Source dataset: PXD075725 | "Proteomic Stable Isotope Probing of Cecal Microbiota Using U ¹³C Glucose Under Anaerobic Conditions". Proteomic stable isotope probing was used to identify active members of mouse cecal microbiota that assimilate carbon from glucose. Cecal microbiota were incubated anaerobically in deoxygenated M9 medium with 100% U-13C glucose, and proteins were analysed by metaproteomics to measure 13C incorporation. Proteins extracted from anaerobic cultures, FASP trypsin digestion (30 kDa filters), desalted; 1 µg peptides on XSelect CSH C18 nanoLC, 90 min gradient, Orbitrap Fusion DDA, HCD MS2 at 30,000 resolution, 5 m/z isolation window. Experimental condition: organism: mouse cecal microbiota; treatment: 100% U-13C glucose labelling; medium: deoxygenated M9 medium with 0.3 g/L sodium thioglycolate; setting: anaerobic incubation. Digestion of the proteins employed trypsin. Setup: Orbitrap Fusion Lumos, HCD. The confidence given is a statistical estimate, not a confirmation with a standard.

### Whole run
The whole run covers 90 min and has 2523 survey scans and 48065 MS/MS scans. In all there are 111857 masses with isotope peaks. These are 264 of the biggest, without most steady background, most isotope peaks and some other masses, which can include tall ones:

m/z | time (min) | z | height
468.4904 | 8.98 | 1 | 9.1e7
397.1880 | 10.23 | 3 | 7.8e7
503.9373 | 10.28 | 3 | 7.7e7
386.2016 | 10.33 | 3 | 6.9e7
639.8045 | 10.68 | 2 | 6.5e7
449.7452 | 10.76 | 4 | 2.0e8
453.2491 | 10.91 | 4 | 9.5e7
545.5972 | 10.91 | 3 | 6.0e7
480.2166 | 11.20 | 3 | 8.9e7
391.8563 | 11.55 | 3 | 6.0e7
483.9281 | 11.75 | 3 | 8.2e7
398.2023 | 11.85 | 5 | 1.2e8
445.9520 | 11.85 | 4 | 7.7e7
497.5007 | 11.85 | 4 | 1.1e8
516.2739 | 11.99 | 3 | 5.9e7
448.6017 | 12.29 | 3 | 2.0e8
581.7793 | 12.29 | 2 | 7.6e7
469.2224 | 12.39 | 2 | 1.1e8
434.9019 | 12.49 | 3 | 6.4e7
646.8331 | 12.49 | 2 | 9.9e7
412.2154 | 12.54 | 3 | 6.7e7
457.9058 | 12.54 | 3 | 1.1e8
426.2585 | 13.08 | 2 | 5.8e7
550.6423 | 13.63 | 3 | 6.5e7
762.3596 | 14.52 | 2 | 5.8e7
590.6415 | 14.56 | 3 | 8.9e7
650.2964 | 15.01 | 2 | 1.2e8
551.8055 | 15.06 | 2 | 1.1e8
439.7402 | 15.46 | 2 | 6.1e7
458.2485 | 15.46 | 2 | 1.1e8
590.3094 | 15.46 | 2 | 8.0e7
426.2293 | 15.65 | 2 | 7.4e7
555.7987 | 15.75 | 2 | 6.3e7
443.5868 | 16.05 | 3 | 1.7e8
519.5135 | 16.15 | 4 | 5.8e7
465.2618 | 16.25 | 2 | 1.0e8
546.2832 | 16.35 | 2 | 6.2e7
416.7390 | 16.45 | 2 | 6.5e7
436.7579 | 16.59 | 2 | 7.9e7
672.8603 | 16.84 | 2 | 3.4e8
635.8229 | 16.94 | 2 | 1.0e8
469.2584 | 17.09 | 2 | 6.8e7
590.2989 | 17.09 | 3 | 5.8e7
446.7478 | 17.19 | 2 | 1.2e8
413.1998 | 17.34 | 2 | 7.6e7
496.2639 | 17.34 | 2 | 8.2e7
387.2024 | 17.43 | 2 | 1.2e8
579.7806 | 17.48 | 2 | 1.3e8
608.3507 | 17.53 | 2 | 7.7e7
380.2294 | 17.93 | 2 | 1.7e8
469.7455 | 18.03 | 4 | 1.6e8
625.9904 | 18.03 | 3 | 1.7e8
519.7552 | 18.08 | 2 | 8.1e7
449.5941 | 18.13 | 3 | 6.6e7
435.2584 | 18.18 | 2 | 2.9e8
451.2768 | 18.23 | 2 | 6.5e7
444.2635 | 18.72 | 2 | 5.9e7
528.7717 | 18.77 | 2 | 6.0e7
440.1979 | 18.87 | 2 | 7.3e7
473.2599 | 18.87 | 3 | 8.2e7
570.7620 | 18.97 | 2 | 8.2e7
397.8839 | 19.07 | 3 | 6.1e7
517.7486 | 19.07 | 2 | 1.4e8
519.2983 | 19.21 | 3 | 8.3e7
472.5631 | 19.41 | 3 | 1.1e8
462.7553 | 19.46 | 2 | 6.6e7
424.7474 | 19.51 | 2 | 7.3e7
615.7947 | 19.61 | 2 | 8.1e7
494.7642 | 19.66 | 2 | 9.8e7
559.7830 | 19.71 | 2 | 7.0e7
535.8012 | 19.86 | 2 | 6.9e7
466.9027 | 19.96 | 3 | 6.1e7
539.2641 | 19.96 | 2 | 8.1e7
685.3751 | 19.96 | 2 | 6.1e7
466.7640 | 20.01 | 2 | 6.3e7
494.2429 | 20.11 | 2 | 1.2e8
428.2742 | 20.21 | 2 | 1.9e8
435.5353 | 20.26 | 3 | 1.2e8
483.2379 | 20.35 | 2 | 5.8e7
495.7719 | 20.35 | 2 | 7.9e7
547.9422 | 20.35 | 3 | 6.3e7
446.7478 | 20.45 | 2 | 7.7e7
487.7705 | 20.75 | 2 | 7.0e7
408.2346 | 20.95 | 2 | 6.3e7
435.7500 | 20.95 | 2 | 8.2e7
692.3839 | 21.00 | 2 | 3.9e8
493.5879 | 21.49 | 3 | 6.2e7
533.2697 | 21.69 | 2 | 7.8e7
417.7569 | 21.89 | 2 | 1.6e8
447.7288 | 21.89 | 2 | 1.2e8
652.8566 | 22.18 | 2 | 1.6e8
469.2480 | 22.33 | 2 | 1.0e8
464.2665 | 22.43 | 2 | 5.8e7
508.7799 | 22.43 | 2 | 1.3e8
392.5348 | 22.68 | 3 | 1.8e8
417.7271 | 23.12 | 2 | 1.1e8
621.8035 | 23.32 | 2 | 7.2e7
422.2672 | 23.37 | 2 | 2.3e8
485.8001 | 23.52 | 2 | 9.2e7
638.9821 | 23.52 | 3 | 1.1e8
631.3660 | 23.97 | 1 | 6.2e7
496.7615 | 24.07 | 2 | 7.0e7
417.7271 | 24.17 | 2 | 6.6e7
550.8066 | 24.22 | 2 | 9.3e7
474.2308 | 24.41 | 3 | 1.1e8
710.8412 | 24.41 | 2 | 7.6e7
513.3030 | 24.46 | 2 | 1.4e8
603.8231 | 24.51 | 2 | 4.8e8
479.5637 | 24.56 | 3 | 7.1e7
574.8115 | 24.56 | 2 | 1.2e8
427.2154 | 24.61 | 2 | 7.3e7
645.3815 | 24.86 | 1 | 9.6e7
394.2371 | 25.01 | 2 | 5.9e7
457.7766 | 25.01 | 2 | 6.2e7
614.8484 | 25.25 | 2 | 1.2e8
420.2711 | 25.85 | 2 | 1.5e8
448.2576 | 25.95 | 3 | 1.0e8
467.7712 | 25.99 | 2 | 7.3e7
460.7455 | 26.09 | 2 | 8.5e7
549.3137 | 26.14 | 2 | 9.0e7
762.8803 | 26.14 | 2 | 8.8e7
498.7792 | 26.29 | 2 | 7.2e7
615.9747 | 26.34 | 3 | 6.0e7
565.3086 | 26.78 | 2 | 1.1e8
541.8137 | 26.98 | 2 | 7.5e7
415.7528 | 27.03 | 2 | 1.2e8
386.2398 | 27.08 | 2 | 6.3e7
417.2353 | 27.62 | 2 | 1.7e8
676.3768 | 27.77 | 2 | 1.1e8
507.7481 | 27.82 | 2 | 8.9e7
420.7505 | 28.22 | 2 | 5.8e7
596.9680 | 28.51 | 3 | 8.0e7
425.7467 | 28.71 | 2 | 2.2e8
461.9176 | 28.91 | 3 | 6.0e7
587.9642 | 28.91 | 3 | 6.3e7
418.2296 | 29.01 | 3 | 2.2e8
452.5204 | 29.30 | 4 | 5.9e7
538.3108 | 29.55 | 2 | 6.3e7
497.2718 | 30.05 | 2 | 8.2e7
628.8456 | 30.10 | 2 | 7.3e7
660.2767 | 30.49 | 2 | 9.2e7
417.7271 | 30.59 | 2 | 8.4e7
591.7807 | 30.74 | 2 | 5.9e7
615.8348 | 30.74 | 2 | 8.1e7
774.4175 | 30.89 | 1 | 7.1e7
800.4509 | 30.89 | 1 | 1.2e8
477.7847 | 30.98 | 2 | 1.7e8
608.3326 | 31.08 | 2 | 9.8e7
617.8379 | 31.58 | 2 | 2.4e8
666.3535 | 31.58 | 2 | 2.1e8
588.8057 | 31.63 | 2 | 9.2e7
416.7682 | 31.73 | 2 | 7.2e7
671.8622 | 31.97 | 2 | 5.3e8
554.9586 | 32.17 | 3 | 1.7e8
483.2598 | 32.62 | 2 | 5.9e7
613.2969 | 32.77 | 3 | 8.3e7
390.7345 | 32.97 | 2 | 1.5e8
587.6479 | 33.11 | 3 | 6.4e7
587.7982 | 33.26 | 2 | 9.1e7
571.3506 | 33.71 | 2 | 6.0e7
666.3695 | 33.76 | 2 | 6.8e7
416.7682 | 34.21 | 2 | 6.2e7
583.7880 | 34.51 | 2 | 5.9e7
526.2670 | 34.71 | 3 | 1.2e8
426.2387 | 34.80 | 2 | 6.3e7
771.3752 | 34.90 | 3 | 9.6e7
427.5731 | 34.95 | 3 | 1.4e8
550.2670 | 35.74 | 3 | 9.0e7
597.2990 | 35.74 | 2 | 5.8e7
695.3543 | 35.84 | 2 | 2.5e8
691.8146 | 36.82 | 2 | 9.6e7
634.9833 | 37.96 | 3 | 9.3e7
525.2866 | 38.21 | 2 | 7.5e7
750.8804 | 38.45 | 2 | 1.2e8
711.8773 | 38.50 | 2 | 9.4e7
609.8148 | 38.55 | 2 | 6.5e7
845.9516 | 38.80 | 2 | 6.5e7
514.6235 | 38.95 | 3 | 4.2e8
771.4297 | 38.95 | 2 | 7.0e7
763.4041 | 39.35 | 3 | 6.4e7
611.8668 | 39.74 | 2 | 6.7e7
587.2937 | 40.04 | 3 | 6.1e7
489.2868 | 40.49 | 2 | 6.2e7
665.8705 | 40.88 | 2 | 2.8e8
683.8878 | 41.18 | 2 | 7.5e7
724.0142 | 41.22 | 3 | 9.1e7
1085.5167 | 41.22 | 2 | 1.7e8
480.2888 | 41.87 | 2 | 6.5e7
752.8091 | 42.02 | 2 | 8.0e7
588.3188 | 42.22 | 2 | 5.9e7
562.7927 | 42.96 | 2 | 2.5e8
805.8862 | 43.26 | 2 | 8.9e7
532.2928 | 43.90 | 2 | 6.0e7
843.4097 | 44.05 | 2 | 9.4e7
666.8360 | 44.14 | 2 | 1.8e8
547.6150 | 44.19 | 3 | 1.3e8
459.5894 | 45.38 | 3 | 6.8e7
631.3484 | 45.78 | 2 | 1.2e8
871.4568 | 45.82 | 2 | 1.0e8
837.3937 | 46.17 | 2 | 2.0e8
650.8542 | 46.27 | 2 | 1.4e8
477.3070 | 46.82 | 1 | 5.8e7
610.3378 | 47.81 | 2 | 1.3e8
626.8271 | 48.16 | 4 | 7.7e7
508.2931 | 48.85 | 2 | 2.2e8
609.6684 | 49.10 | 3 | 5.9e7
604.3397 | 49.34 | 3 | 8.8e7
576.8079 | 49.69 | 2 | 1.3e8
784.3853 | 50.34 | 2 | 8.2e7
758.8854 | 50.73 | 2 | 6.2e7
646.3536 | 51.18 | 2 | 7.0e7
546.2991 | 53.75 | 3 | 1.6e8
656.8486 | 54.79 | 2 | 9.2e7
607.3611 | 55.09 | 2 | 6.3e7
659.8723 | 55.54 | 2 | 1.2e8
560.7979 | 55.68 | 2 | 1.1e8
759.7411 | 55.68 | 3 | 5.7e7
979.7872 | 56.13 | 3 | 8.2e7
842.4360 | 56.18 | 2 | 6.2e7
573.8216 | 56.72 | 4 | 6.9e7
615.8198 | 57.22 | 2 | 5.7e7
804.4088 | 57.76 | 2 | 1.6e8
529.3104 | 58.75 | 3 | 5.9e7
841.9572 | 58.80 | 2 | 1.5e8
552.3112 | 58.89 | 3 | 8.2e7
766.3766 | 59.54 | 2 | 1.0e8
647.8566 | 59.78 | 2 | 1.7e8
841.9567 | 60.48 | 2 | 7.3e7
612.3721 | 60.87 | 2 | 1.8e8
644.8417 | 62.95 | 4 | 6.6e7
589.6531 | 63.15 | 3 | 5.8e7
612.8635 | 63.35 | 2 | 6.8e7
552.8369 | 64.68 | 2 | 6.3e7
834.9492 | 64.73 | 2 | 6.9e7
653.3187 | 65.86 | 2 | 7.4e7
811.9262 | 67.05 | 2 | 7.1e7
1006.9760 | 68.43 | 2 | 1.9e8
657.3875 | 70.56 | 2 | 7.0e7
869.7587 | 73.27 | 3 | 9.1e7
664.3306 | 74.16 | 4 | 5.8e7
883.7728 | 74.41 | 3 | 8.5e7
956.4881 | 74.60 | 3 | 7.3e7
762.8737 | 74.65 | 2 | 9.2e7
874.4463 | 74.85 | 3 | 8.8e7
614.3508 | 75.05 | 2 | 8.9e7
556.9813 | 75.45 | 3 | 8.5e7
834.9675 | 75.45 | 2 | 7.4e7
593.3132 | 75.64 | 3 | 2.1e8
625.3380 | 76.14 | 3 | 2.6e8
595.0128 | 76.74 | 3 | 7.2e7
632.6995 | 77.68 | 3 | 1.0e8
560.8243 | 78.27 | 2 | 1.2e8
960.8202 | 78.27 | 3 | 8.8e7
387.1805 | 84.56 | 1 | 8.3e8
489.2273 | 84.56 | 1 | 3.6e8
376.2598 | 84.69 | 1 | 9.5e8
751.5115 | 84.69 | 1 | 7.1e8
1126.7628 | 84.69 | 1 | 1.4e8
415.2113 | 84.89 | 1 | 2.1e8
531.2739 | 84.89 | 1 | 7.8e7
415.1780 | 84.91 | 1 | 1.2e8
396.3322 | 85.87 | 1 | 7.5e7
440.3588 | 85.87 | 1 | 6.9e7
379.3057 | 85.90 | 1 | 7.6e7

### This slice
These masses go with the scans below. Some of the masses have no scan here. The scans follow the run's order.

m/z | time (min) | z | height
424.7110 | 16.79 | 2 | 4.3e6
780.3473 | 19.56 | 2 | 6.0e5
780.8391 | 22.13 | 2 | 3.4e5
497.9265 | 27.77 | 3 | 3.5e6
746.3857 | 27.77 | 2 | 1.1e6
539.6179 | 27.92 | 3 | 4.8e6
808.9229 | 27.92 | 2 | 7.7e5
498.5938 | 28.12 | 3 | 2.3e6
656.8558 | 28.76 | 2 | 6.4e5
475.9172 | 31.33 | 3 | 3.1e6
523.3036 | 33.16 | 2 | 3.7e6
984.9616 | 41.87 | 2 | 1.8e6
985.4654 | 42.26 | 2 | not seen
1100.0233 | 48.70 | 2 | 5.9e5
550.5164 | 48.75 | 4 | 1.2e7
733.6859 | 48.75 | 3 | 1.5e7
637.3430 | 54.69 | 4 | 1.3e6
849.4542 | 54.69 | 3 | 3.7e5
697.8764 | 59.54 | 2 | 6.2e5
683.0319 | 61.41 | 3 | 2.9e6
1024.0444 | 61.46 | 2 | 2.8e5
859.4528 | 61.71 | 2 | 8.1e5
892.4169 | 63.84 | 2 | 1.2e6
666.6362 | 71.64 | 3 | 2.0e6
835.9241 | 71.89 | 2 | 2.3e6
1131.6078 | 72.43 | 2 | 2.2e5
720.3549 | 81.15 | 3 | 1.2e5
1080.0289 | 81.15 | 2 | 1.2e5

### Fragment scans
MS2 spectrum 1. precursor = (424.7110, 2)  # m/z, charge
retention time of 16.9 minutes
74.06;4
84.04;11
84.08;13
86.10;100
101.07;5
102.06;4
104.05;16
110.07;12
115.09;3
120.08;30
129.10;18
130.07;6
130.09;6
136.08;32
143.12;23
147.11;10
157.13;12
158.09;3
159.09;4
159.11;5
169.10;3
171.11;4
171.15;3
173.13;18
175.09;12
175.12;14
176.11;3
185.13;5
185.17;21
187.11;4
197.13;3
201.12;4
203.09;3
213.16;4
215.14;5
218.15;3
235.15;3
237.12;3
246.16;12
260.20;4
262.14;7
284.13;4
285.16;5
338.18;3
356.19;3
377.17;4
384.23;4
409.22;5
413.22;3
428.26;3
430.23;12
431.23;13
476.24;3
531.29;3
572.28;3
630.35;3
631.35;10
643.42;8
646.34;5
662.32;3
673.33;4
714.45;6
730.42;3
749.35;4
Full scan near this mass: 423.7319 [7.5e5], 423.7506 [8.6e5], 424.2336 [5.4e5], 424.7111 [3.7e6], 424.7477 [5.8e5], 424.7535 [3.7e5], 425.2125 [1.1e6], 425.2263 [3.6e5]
Matched peaks: 147.11 is y1 +K | 262.14 is y2 +D | 377.17 is y3 +D | 476.24 is y4 +V | 662.32 is y5 +W | 749.35 is y6 +S | 187.11 is b2 +VS | 129.10 is y1-H2O | 130.09 is y1-NH3 | 169.10 is b2-H2O | 159.11 is a2 | 84.08 is K-NH3 immonium | 159.09 is W immonium
ID: VSWVDDK
P(correct): 90%
Other contenders: none found

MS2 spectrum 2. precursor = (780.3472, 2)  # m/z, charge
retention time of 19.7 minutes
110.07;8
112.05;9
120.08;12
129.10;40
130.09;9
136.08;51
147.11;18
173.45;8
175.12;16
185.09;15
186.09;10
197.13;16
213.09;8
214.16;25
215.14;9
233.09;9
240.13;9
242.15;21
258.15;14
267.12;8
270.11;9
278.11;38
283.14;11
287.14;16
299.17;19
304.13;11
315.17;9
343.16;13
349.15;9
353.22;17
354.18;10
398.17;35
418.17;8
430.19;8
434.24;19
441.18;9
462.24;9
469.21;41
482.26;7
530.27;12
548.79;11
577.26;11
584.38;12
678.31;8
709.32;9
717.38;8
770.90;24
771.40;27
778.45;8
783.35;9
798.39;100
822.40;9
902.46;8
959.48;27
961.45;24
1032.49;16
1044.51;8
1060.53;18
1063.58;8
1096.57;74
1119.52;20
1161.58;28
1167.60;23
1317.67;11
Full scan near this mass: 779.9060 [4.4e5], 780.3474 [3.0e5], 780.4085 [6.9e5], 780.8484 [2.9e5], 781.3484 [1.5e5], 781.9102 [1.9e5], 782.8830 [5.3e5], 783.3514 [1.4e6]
Matched peaks: 175.12 is y1 +R | 530.27 is y5 | 798.39 is y8 +PGN | 961.45 is y9 +Y | 1032.49 is y10 +A | 1119.52 is y11 +S | 278.11 is b2 +YN | 441.18 is b3 +Y | 136.08 is Y immonium
ID: YNYSAYPGNPNGSR
P(correct): 99%
Other contenders: none found

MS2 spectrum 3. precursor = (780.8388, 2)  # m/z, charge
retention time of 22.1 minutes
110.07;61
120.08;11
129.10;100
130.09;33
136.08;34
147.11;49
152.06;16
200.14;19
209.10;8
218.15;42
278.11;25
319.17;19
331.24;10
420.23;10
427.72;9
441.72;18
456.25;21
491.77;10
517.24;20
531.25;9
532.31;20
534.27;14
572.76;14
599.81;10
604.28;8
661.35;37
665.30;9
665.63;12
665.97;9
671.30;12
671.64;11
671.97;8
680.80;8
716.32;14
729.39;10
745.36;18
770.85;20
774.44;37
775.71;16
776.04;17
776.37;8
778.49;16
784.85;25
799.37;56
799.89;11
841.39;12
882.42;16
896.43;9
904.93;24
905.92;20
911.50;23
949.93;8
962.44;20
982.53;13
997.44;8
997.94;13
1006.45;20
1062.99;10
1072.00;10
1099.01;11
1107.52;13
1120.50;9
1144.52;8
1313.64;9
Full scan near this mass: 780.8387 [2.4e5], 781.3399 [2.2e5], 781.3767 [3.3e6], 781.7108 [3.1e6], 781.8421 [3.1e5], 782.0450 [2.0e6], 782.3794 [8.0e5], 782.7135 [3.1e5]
Against scan 2, the neutral mass is about 0.98 Da heavier. The peaks in common include scan 2's b2. Shifted by that mass: that scan's y5 to 531.25, y8 to 799.37, y9 to 962.44, y11 to 1120.50.
Matched peaks: 319.17 is y3 +GSR | 531.25 is y5 +PN(deam) | 799.37 is y8 +PGN | 962.44 is y9 +Y | 517.24 is y10++ +A | 1120.50 is y11 +S | 278.11 is b2 +YN | 136.08 is Y immonium
ID: YNYSAYPGNPN(deam)GSR
P(correct): 98%
Other contenders: none found

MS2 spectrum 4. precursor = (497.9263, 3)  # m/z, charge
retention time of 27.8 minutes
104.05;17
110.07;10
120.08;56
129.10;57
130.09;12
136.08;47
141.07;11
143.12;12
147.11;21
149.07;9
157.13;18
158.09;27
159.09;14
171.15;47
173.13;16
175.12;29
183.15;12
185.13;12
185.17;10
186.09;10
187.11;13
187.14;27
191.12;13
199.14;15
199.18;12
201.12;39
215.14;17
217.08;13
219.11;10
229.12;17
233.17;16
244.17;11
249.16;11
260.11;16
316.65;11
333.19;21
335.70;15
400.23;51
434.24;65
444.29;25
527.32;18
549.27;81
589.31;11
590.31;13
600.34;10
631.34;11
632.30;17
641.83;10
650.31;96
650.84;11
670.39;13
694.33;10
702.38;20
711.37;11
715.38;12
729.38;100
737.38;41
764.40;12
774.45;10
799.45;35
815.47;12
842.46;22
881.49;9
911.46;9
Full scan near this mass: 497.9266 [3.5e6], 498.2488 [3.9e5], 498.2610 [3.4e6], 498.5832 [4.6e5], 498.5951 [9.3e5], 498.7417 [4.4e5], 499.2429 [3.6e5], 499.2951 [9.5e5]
Matched peaks: 175.12 is y1 +R | 333.19 is y3 +SA | 434.24 is y4 +T | 549.27 is y5 +D | 650.31 is y6 +T | 527.32 is b5 | 729.38 is b7 +SD | 842.46 is b8 +I | 158.09 is y1-NH3 | 632.30 is y6-H2O | 316.65 is y6-H2O++ | 711.37 is b7-H2O
ID: KIDGISDITDTSAR
P(correct): 99%
Other contenders: none found

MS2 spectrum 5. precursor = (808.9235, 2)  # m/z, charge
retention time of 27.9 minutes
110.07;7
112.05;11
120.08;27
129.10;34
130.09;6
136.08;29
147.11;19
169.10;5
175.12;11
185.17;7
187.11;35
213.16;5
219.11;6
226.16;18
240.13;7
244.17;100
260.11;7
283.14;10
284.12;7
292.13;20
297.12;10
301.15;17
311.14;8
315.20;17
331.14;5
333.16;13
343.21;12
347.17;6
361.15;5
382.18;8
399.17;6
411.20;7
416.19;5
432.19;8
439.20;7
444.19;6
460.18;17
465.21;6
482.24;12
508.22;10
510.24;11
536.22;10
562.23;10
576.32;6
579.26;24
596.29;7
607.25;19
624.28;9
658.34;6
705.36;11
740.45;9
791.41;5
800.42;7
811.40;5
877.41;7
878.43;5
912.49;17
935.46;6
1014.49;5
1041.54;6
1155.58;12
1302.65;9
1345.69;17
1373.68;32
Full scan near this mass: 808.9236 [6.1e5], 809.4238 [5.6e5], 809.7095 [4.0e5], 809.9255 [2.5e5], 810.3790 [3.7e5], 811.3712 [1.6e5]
Matched peaks: 147.11 is y1 +K | 244.17 is y2 +P | 315.20 is y3 +A | 576.32 is y6 +GGF | 705.36 is y7 +E | 877.41 is y9 +GD | 740.45 is b8 | 912.49 is b10 +GD | 1041.54 is b11 +E | 1155.58 is b13 +GG | 1302.65 is b14 +F | 1373.68 is b15 +A | 129.10 is y1-H2O | 130.09 is y1-NH3 | 226.16 is y2-H2O | 658.34 is y14-NH3++ | 1345.69 is a15 | 333.16 is int. GGFA | 120.08 is F immonium
ID: ARGLATAVGDEGGFAPK
P(correct): 90%
Other contenders: none found

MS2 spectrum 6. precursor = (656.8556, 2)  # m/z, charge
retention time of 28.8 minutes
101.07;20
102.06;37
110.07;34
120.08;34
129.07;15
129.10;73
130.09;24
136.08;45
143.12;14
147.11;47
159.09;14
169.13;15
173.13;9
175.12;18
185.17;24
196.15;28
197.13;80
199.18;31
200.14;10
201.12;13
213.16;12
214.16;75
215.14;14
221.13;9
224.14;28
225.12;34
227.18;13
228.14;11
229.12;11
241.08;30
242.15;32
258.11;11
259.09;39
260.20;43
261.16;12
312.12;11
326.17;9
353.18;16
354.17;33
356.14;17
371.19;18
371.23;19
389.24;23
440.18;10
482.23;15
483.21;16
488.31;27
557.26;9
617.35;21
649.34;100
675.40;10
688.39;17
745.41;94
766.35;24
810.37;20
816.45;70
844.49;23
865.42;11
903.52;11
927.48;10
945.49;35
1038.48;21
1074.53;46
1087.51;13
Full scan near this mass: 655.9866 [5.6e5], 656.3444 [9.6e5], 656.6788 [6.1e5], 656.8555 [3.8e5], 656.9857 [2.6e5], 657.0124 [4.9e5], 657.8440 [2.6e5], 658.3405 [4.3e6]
Matched peaks: none made
ID: no confident match

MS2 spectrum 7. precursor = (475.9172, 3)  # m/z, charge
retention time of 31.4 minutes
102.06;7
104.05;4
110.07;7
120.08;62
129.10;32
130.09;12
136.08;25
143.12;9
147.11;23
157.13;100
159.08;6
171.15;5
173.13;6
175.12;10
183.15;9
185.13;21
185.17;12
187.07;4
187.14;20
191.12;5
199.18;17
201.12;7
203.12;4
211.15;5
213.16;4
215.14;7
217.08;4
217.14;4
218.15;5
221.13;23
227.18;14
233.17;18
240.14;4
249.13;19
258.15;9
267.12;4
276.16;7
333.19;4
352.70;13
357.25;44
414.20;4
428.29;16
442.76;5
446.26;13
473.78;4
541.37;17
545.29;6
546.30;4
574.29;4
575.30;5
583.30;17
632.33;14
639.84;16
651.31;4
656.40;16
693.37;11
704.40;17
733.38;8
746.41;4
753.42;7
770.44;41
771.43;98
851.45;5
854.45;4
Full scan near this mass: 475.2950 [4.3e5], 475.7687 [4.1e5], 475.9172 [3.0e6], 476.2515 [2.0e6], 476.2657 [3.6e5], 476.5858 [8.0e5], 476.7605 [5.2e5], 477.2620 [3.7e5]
Matched peaks: 147.11 is y1 +K | 276.16 is y2 +E | 446.26 is y4 +GL | 575.30 is y5 +E | 632.33 is y6 +G | 733.38 is y7 +T | 583.30 is y10++ +RFE | 639.84 is y11++ +I | 693.37 is b5 | 851.45 is b7 +TG | 129.10 is y1-H2O | 130.09 is y1-NH3 | 258.15 is y2-H2O | 574.29 is y10-H2O++ | 233.17 is a2 | 546.30 is int. IRFE | 102.06 is E immonium | 120.08 is F immonium
ID: FIRFETGEGLEK
P(correct): 99%
Other contenders: none found

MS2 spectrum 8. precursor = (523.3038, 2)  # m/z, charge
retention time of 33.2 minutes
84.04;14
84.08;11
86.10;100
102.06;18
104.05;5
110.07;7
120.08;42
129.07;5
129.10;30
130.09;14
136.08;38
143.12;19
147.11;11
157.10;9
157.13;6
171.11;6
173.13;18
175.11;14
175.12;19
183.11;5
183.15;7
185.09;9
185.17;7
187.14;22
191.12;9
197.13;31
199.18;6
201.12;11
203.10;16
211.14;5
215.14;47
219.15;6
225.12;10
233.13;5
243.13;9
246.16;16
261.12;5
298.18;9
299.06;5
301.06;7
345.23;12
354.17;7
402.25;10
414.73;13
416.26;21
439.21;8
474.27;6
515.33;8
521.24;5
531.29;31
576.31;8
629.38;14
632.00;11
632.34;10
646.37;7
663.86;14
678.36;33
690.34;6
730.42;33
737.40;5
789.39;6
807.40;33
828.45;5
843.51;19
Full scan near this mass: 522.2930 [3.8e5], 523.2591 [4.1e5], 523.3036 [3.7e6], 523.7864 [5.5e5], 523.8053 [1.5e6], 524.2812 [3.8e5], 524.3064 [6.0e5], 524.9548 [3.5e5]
Matched peaks: 175.12 is y1 +R | 402.25 is y3 +IN | 515.33 is y4 +L | 629.38 is y5 +N | 730.42 is y6 +T | 843.51 is y7 +I | 203.10 is b2 +TT | 185.09 is b2-H2O | 298.18 is b3-H2O | 175.11 is a2 | 86.10 is L/I immonium
ID: TTITNLINR
P(correct): 99%
Other contenders: none found

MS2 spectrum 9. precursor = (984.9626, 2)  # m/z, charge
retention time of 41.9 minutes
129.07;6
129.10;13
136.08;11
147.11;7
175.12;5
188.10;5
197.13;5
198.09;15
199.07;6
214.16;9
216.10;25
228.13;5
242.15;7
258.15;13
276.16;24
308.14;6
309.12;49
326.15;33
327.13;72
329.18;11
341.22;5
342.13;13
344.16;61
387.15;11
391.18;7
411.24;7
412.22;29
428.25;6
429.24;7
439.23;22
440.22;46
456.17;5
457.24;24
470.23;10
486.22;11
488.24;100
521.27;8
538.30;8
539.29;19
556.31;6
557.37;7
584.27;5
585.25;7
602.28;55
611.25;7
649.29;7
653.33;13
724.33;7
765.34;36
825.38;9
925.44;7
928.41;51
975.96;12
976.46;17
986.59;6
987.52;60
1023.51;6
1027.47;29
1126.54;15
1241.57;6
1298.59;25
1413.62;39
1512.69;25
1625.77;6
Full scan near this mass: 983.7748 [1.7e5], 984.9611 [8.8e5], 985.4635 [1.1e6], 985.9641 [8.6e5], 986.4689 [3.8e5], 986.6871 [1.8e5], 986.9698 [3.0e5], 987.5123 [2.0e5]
Matched peaks: 147.11 is y1 +K | 276.16 is y2 +E | 391.18 is y3 +D | 488.24 is y4 +P | 602.28 is y5 +N | 765.34 is y6 +Y | 928.41 is y7 +Y | 1027.47 is y8 +V | 1126.54 is y9 +V | 1241.57 is y10 +D | 1298.59 is y11 +G | 1413.62 is y12 +D | 1512.69 is y13 +V | 1625.77 is y14 +I | 216.10 is b2 +QS | 344.16 is b3 +Q | 457.24 is b4 +I | 556.31 is b5 +V | 129.10 is y1-H2O | 258.15 is y2-H2O | 470.23 is y4-H2O | 584.27 is y5-H2O | 585.25 is y5-NH3 | 198.09 is b2-H2O | 199.07 is b2-NH3 | 326.15 is b3-H2O | 327.13 is b3-NH3 | 439.23 is b4-H2O | 440.22 is b4-NH3 | 538.30 is b5-H2O | 539.29 is b5-NH3 | 653.33 is b6-H2O | 825.38 is b8-H2O | 925.44 is b9-NH3 | 1023.51 is b10-H2O | 188.10 is a2 | 429.24 is a4 | 975.96 is parent-H2O++ | 976.46 is parent-NH3++ | 214.16 is int. QI-CO | 242.15 is int. QI | 329.18 is int. SQI | 341.22 is int. QIV | 342.13 is int. PDE | 387.15 is int. VDGD | 428.25 is int. SQIV | 456.17 is int. NPDE | 136.08 is Y immonium
ID: QSQIVDGDVVYYNPDEK
P(correct): 99%
Other contenders: none found

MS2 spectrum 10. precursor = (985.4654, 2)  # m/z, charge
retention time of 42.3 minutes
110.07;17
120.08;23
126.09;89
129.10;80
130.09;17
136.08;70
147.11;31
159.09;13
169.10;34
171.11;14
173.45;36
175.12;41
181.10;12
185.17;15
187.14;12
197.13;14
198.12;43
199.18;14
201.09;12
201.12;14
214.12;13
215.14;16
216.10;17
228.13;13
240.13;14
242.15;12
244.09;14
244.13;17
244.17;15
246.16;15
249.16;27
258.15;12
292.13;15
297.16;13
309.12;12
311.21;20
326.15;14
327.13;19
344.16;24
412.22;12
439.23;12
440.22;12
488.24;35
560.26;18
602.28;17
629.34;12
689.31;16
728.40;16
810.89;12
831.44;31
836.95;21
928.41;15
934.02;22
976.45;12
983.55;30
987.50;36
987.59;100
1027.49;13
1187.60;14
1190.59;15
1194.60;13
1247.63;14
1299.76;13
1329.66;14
Matched peaks: 147.11 is y1 +K | 488.24 is y4 +PDE | 602.28 is y5 +N | 928.41 is y7 +YY | 1027.49 is y8 +V | 216.10 is b2 +QS | 344.16 is b3 +Q | 129.10 is y1-H2O | 130.09 is y1-NH3 | 258.15 is y2-H2O | 326.15 is b3-H2O | 327.13 is b3-NH3 | 439.23 is b4-H2O | 440.22 is b4-NH3 | 976.45 is parent-NH3++ | 136.08 is Y immonium
ID: QSQIVDGDVVYYNPDEK via the M+1 peak
P(correct): 90%
Other contenders: none found

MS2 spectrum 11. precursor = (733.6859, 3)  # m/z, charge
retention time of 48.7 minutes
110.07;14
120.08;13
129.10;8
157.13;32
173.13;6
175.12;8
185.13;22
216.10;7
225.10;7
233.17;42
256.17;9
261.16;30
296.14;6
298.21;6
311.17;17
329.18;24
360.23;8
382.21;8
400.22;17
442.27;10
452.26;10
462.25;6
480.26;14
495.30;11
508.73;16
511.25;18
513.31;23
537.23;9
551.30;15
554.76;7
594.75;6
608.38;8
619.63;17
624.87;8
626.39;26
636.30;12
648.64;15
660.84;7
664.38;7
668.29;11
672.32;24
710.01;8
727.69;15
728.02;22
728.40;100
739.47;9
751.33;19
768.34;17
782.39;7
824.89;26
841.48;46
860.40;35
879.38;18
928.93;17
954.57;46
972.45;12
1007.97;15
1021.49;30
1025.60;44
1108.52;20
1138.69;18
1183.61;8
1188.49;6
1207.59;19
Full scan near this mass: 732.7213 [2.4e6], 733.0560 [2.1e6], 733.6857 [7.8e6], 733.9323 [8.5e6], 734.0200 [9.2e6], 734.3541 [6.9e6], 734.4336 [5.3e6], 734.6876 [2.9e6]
Matched peaks: 175.12 is y1 +R | 537.23 is y4 +MAC(cam) | 636.30 is y5 +V | 751.33 is y6 +D | 879.38 is y7 +Q | 508.73 is y8++ +H | 1188.49 is y10 +GD | 594.75 is y10++ | 668.29 is y11++ +F | 768.34 is y13++ +SI | 824.89 is y14++ +L | 860.40 is y15++ +A | 928.93 is y16++ +H | 972.45 is y17++ +S | 648.64 is y17+++ | 1007.97 is y18++ +A | 672.32 is y18+++ | 710.01 is y19+++ +L | 185.13 is b2 +AL | 256.17 is b3 +A | 480.26 is b5 +SH | 551.30 is b6 +A | 664.38 is b7 +L | 1183.61 is b12 | 660.84 is b13++ +H | 782.39 is b15++ +QD | 462.25 is b5-H2O | 157.13 is a2 | 452.26 is a5 | 727.69 is parent-H2O+++ | 728.02 is parent-NH3+++ | 296.14 is int. ASH | 110.07 is H immonium | 120.08 is F immonium
ID: ALASHALSIFGDHQDVMAC(cam)R
P(correct): 99%
Other contenders: none found
Probable co-eluting peptide: ISQLALLPQGAVEK (2+), giving 329.18 is b3 | 442.27 is b4 | 513.31 is b5 | 626.39 is b6 | 728.40 is y7 | 739.47 is b7 | 841.48 is y8 | 954.57 is y9 | 1025.60 is y10 | 1138.69 is y11

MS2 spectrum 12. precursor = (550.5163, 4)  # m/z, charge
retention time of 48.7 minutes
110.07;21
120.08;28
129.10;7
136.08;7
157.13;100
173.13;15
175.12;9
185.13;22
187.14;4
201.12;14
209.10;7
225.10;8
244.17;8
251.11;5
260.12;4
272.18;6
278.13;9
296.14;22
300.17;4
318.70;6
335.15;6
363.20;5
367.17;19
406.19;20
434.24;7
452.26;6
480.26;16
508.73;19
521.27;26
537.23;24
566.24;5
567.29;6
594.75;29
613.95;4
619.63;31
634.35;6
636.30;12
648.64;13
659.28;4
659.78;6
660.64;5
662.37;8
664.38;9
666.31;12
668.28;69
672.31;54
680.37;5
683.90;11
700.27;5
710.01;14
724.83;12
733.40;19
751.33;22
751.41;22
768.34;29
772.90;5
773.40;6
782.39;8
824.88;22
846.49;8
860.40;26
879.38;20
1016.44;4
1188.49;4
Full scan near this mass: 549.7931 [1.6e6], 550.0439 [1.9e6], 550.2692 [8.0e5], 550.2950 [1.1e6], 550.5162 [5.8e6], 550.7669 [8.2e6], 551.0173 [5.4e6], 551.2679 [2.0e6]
Same neutral mass as scan 11, at another charge and at about the same time. The peaks in common include scan 11's y10++, y11++, y13++, y14++, y15++, y17+++, y18+++ and y19+++.
Matched peaks: 175.12 is y1 +R | 335.15 is y2 +C(cam) | 406.19 is y3 +A | 537.23 is y4 +M | 636.30 is y5 +V | 751.33 is y6 +D | 879.38 is y7 +Q | 1016.44 is y8 +H | 508.73 is y8++ | 566.24 is y9++ +D | 1188.49 is y10 +G | 594.75 is y10++ | 668.28 is y11++ +F | 724.83 is y12++ +I | 768.34 is y13++ +S | 824.88 is y14++ +L | 860.40 is y15++ +A | 619.63 is y16+++ +H | 648.64 is y17+++ +S | 672.31 is y18+++ +A | 710.01 is y19+++ +L | 185.13 is b2 +AL | 480.26 is b5 +ASH | 664.38 is b7 +AL | 751.41 is b8 +S | 782.39 is b15++ | 659.28 is y11-H2O++ | 659.78 is y11-NH3++ | 733.40 is b8-H2O | 846.49 is b9-H2O | 157.13 is a2 | 452.26 is a5 | 173.13 is int. LS-CO | 201.12 is int. LS | 209.10 is int. HA | 225.10 is int. SH | 278.13 is int. ASH-H2O | 296.14 is int. ASH | 367.17 is int. ASHA | 110.07 is H immonium | 120.08 is F immonium
ID: ALASHALSIFGDHQDVMAC(cam)R
P(correct): 99%
Other contenders: none found

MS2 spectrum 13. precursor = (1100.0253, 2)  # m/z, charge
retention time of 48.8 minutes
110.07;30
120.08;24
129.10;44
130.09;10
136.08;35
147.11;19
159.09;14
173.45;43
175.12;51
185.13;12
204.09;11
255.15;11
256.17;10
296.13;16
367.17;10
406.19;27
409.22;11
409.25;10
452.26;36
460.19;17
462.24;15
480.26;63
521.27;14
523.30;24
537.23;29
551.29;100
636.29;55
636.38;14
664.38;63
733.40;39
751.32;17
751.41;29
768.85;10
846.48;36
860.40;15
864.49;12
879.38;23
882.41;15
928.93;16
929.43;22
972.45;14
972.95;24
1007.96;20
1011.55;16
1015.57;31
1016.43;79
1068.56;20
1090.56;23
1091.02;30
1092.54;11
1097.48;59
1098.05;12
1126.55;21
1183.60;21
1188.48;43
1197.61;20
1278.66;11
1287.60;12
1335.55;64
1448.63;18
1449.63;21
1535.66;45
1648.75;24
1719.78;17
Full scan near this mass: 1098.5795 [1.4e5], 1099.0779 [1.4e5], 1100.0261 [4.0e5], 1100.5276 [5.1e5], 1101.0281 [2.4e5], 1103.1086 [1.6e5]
Same neutral mass as scan 12, in a different charge state and at about the same time. Recurring here: scan 12's y3, y4, y5, y6, y7, y8, y10 and y15++.
Matched peaks: 175.12 is y1 +R | 406.19 is y3 +AC(cam) | 537.23 is y4 +M | 636.29 is y5 +V | 751.32 is y6 +D | 879.38 is y7 +Q | 1016.43 is y8 +H | 1188.48 is y10 +GD | 1335.55 is y11 +F | 1448.63 is y12 +I | 1535.66 is y13 +S | 1648.75 is y14 +L | 1719.78 is y15 +A | 860.40 is y15++ | 928.93 is y16++ +H | 972.45 is y17++ +S | 1007.96 is y18++ +A | 185.13 is b2 +AL | 256.17 is b3 +A | 480.26 is b5 +SH | 551.29 is b6 +A | 664.38 is b7 +L | 751.41 is b8 +S | 864.49 is b9 +I | 1011.55 is b10 +F | 1183.60 is b12 +GD | 462.24 is b5-H2O | 733.40 is b8-H2O | 846.48 is b9-H2O | 452.26 is a5 | 523.30 is a6 | 636.38 is a7 | 1091.02 is parent-H2O++ | 296.13 is int. ASH | 367.17 is int. ASHA | 409.22 is int. LASH | 110.07 is H immonium | 120.08 is F immonium | 929.43 is y16++ isotope | 972.95 is y17++ isotope | 1449.63 is y12 isotope
ID: ALASHALSIFGDHQDVMAC(cam)R
P(correct): 99%
Other contenders: none found

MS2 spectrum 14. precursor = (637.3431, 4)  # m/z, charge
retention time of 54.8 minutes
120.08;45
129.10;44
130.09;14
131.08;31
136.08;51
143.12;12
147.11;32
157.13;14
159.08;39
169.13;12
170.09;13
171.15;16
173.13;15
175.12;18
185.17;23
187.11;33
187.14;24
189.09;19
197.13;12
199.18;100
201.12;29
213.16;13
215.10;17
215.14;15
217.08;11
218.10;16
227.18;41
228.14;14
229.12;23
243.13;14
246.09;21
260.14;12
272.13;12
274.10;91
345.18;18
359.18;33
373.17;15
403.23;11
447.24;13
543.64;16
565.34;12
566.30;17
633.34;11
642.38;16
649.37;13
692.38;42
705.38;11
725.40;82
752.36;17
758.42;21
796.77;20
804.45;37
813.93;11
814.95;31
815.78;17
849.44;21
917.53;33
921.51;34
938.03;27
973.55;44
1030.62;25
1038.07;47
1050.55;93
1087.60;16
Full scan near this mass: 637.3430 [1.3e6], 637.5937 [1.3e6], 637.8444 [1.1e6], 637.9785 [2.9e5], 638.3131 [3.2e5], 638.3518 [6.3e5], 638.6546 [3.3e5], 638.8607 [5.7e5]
Matched peaks: 147.11 is y1 +K | 938.03 is y16++ | 973.55 is y17++ +A | 649.37 is y17+++ | 1038.07 is y18++ +E | 692.38 is y18+++ | 1087.60 is y19++ +V | 725.40 is y19+++ | 758.42 is y20+++ +V | 796.77 is y21+++ +D | 815.78 is y22+++ +G | 159.08 is b2 +TG | 274.10 is b3 +D | 373.17 is b4 +V | 129.10 is y1-H2O | 130.09 is y1-NH3 | 131.08 is a2 | 345.18 is a4 | 272.13 is int. GDV | 136.08 is Y immonium
ID: TGDVVEASIRPPLEGDKYYPLVK
P(correct): 90%
Other contenders: none found

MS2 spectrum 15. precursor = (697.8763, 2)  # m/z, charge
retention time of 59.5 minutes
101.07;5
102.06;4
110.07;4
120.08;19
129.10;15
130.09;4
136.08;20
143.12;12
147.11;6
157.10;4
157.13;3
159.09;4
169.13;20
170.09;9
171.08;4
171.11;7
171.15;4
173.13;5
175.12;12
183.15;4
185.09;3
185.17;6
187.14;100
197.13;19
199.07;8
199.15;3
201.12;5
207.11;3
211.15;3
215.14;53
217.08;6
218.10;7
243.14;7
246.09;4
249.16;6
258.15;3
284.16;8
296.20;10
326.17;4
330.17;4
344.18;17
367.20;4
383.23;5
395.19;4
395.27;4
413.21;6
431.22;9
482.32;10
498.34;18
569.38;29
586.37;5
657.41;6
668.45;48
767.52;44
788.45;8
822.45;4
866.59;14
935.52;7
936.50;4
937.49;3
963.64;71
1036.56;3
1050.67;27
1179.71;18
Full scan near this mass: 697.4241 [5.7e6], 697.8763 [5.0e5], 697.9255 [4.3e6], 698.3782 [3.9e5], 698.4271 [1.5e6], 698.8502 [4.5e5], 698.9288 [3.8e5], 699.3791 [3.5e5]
Matched peaks: 175.12 is y1 +R | 586.37 is y6 | 657.41 is y7 +A | 788.45 is y8 +M | 935.52 is y9 +F | 1036.56 is y10 +T | 171.11 is b2 +AV | 258.15 is b3 +S | 143.12 is a2 | 120.08 is F immonium
ID: AVSTTFMAGVLAAR
P(correct): 90%
Other contenders: none found

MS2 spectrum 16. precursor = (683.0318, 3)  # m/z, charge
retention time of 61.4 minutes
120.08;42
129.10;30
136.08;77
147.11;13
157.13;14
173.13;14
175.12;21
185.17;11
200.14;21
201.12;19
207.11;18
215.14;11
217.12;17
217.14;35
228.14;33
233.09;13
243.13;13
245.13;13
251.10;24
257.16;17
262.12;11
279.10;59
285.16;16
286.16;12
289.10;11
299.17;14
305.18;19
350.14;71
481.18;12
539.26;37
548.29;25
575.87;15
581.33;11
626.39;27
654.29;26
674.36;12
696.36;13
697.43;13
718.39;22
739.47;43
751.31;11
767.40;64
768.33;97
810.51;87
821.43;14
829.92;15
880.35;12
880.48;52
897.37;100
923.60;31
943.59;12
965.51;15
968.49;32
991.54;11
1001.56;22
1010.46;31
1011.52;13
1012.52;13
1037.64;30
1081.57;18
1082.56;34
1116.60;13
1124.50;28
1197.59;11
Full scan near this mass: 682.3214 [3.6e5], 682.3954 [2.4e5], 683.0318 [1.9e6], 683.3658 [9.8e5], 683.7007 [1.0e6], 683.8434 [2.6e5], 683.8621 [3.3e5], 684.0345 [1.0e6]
Matched peaks: 175.12 is y1 +R | 539.26 is y4 +SNY | 654.29 is y5 +D | 768.33 is y6 +N | 897.37 is y7 +E | 1010.46 is y8 +L | 1124.50 is y9 +N | 626.39 is b6 | 739.47 is b7 +I | 810.51 is b8 +A | 923.60 is b9 +L | 1037.64 is b10 +N | 575.87 is b11++ +L | 751.31 is y6-NH3 | 880.35 is y7-NH3 | 305.18 is b6-NH3++ | 200.14 is int. LN-CO | 215.14 is int. EL-CO | 228.14 is int. LN | 243.13 is int. EL | 299.17 is int. ALN | 136.08 is Y immonium
ID: AALKELIALNLENDSNYR
P(correct): 99%
Other contenders: none found

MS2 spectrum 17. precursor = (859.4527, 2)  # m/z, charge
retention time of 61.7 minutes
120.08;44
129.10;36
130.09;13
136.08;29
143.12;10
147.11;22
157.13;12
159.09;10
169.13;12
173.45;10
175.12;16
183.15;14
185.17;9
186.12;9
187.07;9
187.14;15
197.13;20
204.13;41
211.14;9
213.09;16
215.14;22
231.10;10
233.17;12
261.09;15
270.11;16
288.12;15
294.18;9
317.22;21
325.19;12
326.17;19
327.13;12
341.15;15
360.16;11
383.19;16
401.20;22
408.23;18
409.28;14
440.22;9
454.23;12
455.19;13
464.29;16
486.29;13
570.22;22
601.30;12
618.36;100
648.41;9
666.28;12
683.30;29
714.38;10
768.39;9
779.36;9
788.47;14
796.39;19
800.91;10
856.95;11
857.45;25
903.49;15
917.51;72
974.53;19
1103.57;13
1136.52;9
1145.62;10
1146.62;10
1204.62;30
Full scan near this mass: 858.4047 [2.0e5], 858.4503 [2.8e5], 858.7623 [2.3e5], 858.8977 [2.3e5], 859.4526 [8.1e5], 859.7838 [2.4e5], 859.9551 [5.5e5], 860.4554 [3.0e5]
Matched peaks: 147.11 is y1 +K | 294.18 is y2 +F | 408.23 is y3 +N | 618.36 is y5 +PL | 788.47 is y7 +GI | 903.49 is y8 +D | 974.53 is y9 +A | 1103.57 is y10 +E | 1204.62 is y11 +T | 215.14 is b2 +LT | 401.20 is b4 +EG | 129.10 is y1-H2O | 130.09 is y1-NH3 | 197.13 is b2-H2O | 326.17 is b3-H2O | 383.19 is b4-H2O | 187.14 is a2 | 270.11 is int. TEG-H2O | 288.12 is int. TEG | 325.19 is int. PLN | 120.08 is F immonium
ID: LTEGITEADGIPLNFK
P(correct): 99%
Other contenders: none found

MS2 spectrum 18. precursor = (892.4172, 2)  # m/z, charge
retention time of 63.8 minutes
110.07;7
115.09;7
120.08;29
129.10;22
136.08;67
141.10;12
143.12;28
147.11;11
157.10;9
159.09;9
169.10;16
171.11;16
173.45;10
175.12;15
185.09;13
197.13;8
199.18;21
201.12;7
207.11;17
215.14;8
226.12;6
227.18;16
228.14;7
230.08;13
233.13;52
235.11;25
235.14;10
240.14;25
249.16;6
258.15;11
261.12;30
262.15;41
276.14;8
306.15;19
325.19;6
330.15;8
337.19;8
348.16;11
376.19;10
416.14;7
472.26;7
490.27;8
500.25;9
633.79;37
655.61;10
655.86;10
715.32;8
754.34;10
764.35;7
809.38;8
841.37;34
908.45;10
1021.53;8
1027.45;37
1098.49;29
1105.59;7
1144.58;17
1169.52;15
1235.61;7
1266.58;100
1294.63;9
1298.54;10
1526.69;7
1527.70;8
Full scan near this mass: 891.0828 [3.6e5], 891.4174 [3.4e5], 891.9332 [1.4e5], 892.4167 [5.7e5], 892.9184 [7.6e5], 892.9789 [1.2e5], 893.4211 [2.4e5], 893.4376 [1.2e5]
Matched peaks: 175.12 is y1 +R | 262.15 is y2 +S | 754.34 is y6 | 841.37 is y7 +S | 1027.45 is y8 +W | 1098.49 is y9 +A | 1169.52 is y10 +A | 1266.58 is y11 +P | 633.79 is y11++ | 715.32 is y12++ +Y | 1526.69 is y13 +P | 171.11 is b2 +GL | 258.15 is b3 +S | 240.14 is b3-H2O | 337.19 is b4-H2O | 500.25 is b5-H2O | 143.12 is a2 | 141.10 is int. PA-CO | 157.10 is int. SP-CO | 169.10 is int. PA | 185.09 is int. SP | 201.12 is int. LS | 233.13 is int. PY-CO | 261.12 is int. PY | 330.15 is int. SPY-H2O | 348.16 is int. SPY | 120.08 is F immonium | 136.08 is Y immonium | 159.09 is W immonium | 1527.70 is y13 isotope
ID: GLSPYPAAWSTFEDSR
P(correct): 99%
Other contenders: none found

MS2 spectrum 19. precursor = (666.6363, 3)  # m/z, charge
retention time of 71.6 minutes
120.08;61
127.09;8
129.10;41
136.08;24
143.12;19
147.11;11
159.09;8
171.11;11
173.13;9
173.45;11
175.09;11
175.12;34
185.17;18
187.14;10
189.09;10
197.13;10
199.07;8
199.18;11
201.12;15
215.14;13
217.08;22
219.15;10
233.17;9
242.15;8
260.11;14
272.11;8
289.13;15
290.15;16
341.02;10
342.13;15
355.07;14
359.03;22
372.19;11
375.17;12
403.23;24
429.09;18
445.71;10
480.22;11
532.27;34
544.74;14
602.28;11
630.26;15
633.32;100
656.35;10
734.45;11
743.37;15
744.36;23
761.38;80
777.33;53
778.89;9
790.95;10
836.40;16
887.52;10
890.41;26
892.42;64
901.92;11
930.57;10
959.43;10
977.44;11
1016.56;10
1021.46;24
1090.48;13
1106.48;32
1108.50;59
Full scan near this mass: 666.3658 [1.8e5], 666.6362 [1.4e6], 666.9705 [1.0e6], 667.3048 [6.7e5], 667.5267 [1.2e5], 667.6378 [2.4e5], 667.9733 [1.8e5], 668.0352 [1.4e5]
Matched peaks: none made
ID: unidentified

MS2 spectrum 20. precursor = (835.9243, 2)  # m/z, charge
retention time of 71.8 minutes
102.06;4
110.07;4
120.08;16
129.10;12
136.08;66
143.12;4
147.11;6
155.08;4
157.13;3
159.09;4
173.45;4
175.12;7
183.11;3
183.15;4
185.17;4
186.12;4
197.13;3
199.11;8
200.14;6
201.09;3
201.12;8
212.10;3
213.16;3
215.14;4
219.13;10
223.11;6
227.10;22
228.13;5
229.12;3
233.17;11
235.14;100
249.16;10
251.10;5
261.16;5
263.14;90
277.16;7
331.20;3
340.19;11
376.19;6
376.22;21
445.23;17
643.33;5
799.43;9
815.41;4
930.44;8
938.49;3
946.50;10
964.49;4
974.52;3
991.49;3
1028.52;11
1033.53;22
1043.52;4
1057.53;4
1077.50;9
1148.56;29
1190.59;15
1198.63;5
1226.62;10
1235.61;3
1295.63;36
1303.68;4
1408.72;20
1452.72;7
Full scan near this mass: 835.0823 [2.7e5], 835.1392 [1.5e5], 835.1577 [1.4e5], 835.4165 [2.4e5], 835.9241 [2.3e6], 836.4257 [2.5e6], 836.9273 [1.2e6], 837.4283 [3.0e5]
Matched peaks: 219.13 is y2 +LS | 445.23 is y4 +PE | 643.33 is y6 +PT | 799.43 is y7 +R | 946.50 is y8 +F | 1033.53 is y9 +S | 1148.56 is y10 +D | 1295.63 is y11 +F | 1408.72 is y12 +L | 263.14 is b2 +VY | 376.22 is b3 +L | 1028.52 is b8 | 1226.62 is b10 +PT | 1452.72 is b12 +PE | 201.12 is y2-H2O | 235.14 is a2 | 1198.63 is a10 | 199.11 is int. PT | 227.10 is int. PE | 233.17 is int. LF-CO | 249.16 is int. YL-CO | 261.16 is int. LF | 277.16 is int. YL | 340.19 is int. PEL | 376.19 is int. LFD | 102.06 is E immonium | 120.08 is F immonium | 136.08 is Y immonium
ID: VYLFDSFRPTPELS
P(correct): 99%
Other contenders: none found

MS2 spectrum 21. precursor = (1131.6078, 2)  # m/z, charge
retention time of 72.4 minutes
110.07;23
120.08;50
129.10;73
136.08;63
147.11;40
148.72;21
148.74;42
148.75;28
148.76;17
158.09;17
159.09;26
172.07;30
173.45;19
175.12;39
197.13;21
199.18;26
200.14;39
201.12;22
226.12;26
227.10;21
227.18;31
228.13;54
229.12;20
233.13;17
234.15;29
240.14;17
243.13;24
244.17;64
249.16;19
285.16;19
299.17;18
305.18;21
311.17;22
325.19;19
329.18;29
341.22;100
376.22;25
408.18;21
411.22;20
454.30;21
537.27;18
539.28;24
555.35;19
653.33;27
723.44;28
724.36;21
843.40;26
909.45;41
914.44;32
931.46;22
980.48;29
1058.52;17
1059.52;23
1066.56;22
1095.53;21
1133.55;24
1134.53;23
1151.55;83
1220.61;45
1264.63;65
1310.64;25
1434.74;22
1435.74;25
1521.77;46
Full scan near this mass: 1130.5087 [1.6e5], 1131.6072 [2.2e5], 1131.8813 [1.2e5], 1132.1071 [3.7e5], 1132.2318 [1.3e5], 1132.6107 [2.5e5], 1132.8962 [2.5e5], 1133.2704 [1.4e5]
Matched peaks: none made
ID: not identified

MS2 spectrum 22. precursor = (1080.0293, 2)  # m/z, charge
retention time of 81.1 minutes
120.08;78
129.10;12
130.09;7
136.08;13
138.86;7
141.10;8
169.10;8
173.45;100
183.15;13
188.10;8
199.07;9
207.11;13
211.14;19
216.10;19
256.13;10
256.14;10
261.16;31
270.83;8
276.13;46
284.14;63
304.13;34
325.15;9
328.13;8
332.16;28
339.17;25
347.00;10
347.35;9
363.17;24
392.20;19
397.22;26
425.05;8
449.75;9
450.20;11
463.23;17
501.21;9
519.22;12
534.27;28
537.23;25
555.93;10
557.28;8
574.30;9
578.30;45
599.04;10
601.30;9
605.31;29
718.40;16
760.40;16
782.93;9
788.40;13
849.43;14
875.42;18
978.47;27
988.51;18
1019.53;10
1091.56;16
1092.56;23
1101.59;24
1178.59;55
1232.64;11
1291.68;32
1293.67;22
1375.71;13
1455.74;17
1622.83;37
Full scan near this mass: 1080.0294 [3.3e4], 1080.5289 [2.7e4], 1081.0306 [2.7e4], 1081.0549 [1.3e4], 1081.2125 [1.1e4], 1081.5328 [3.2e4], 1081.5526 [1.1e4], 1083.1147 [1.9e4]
Matched peaks: 261.16 is y3 +GGK | 392.20 is y4 +M | 463.23 is y5 +A | 534.27 is y6 +A | 605.31 is y7 +A | 718.40 is y8 +I | 849.43 is y9 +M | 978.47 is y10 +E | 1091.56 is y11 +I | 1178.59 is y12 +S | 1291.68 is y13 +L | 1622.83 is y16 +PAY | 450.20 is b4 | 537.23 is b5 +S | 129.10 is y1-H2O | 130.09 is y1-NH3 | 304.13 is b3-H2O | 519.22 is b5-H2O | 256.13 is int. SPA | 332.16 is int. PAY | 363.17 is int. SFQ | 120.08 is F immonium | 136.08 is Y immonium
ID: SSFQSPAYLSIEMIAAAMGGK
P(correct): 99%
Other contenders: none found

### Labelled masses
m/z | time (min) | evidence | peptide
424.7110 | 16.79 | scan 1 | VSWVDDK
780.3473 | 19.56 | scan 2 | YNYSAYPGNPNGSR
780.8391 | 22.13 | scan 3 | YNYSAYPGNPN(deam)GSR
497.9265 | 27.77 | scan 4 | KIDGISDITDTSAR
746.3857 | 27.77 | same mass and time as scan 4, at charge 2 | KIDGISDITDTSAR
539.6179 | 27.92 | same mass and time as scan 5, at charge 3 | ARGLATAVGDEGGFAPK
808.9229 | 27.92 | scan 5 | ARGLATAVGDEGGFAPK
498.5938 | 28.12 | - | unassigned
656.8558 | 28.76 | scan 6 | unassigned
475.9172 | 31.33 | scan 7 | FIRFETGEGLEK
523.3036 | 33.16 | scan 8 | TTITNLINR
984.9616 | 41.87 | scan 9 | QSQIVDGDVVYYNPDEK
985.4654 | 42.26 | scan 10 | QSQIVDGDVVYYNPDEK via the M+1 peak
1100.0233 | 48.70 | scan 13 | ALASHALSIFGDHQDVMAC(cam)R
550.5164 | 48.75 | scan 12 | ALASHALSIFGDHQDVMAC(cam)R
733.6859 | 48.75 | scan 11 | ALASHALSIFGDHQDVMAC(cam)R
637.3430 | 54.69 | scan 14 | TGDVVEASIRPPLEGDKYYPLVK
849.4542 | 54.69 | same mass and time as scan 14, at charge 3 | TGDVVEASIRPPLEGDKYYPLVK
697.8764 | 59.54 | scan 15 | AVSTTFMAGVLAAR
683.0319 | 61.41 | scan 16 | AALKELIALNLENDSNYR
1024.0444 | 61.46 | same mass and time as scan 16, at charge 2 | AALKELIALNLENDSNYR
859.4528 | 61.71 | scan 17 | LTEGITEADGIPLNFK
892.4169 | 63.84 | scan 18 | GLSPYPAAWSTFEDSR
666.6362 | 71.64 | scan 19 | unassigned
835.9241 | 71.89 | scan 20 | VYLFDSFRPTPELS
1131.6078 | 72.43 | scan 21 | unassigned
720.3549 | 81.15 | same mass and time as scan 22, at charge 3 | SSFQSPAYLSIEMIAAAMGGK
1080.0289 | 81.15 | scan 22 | SSFQSPAYLSIEMIAAAMGGK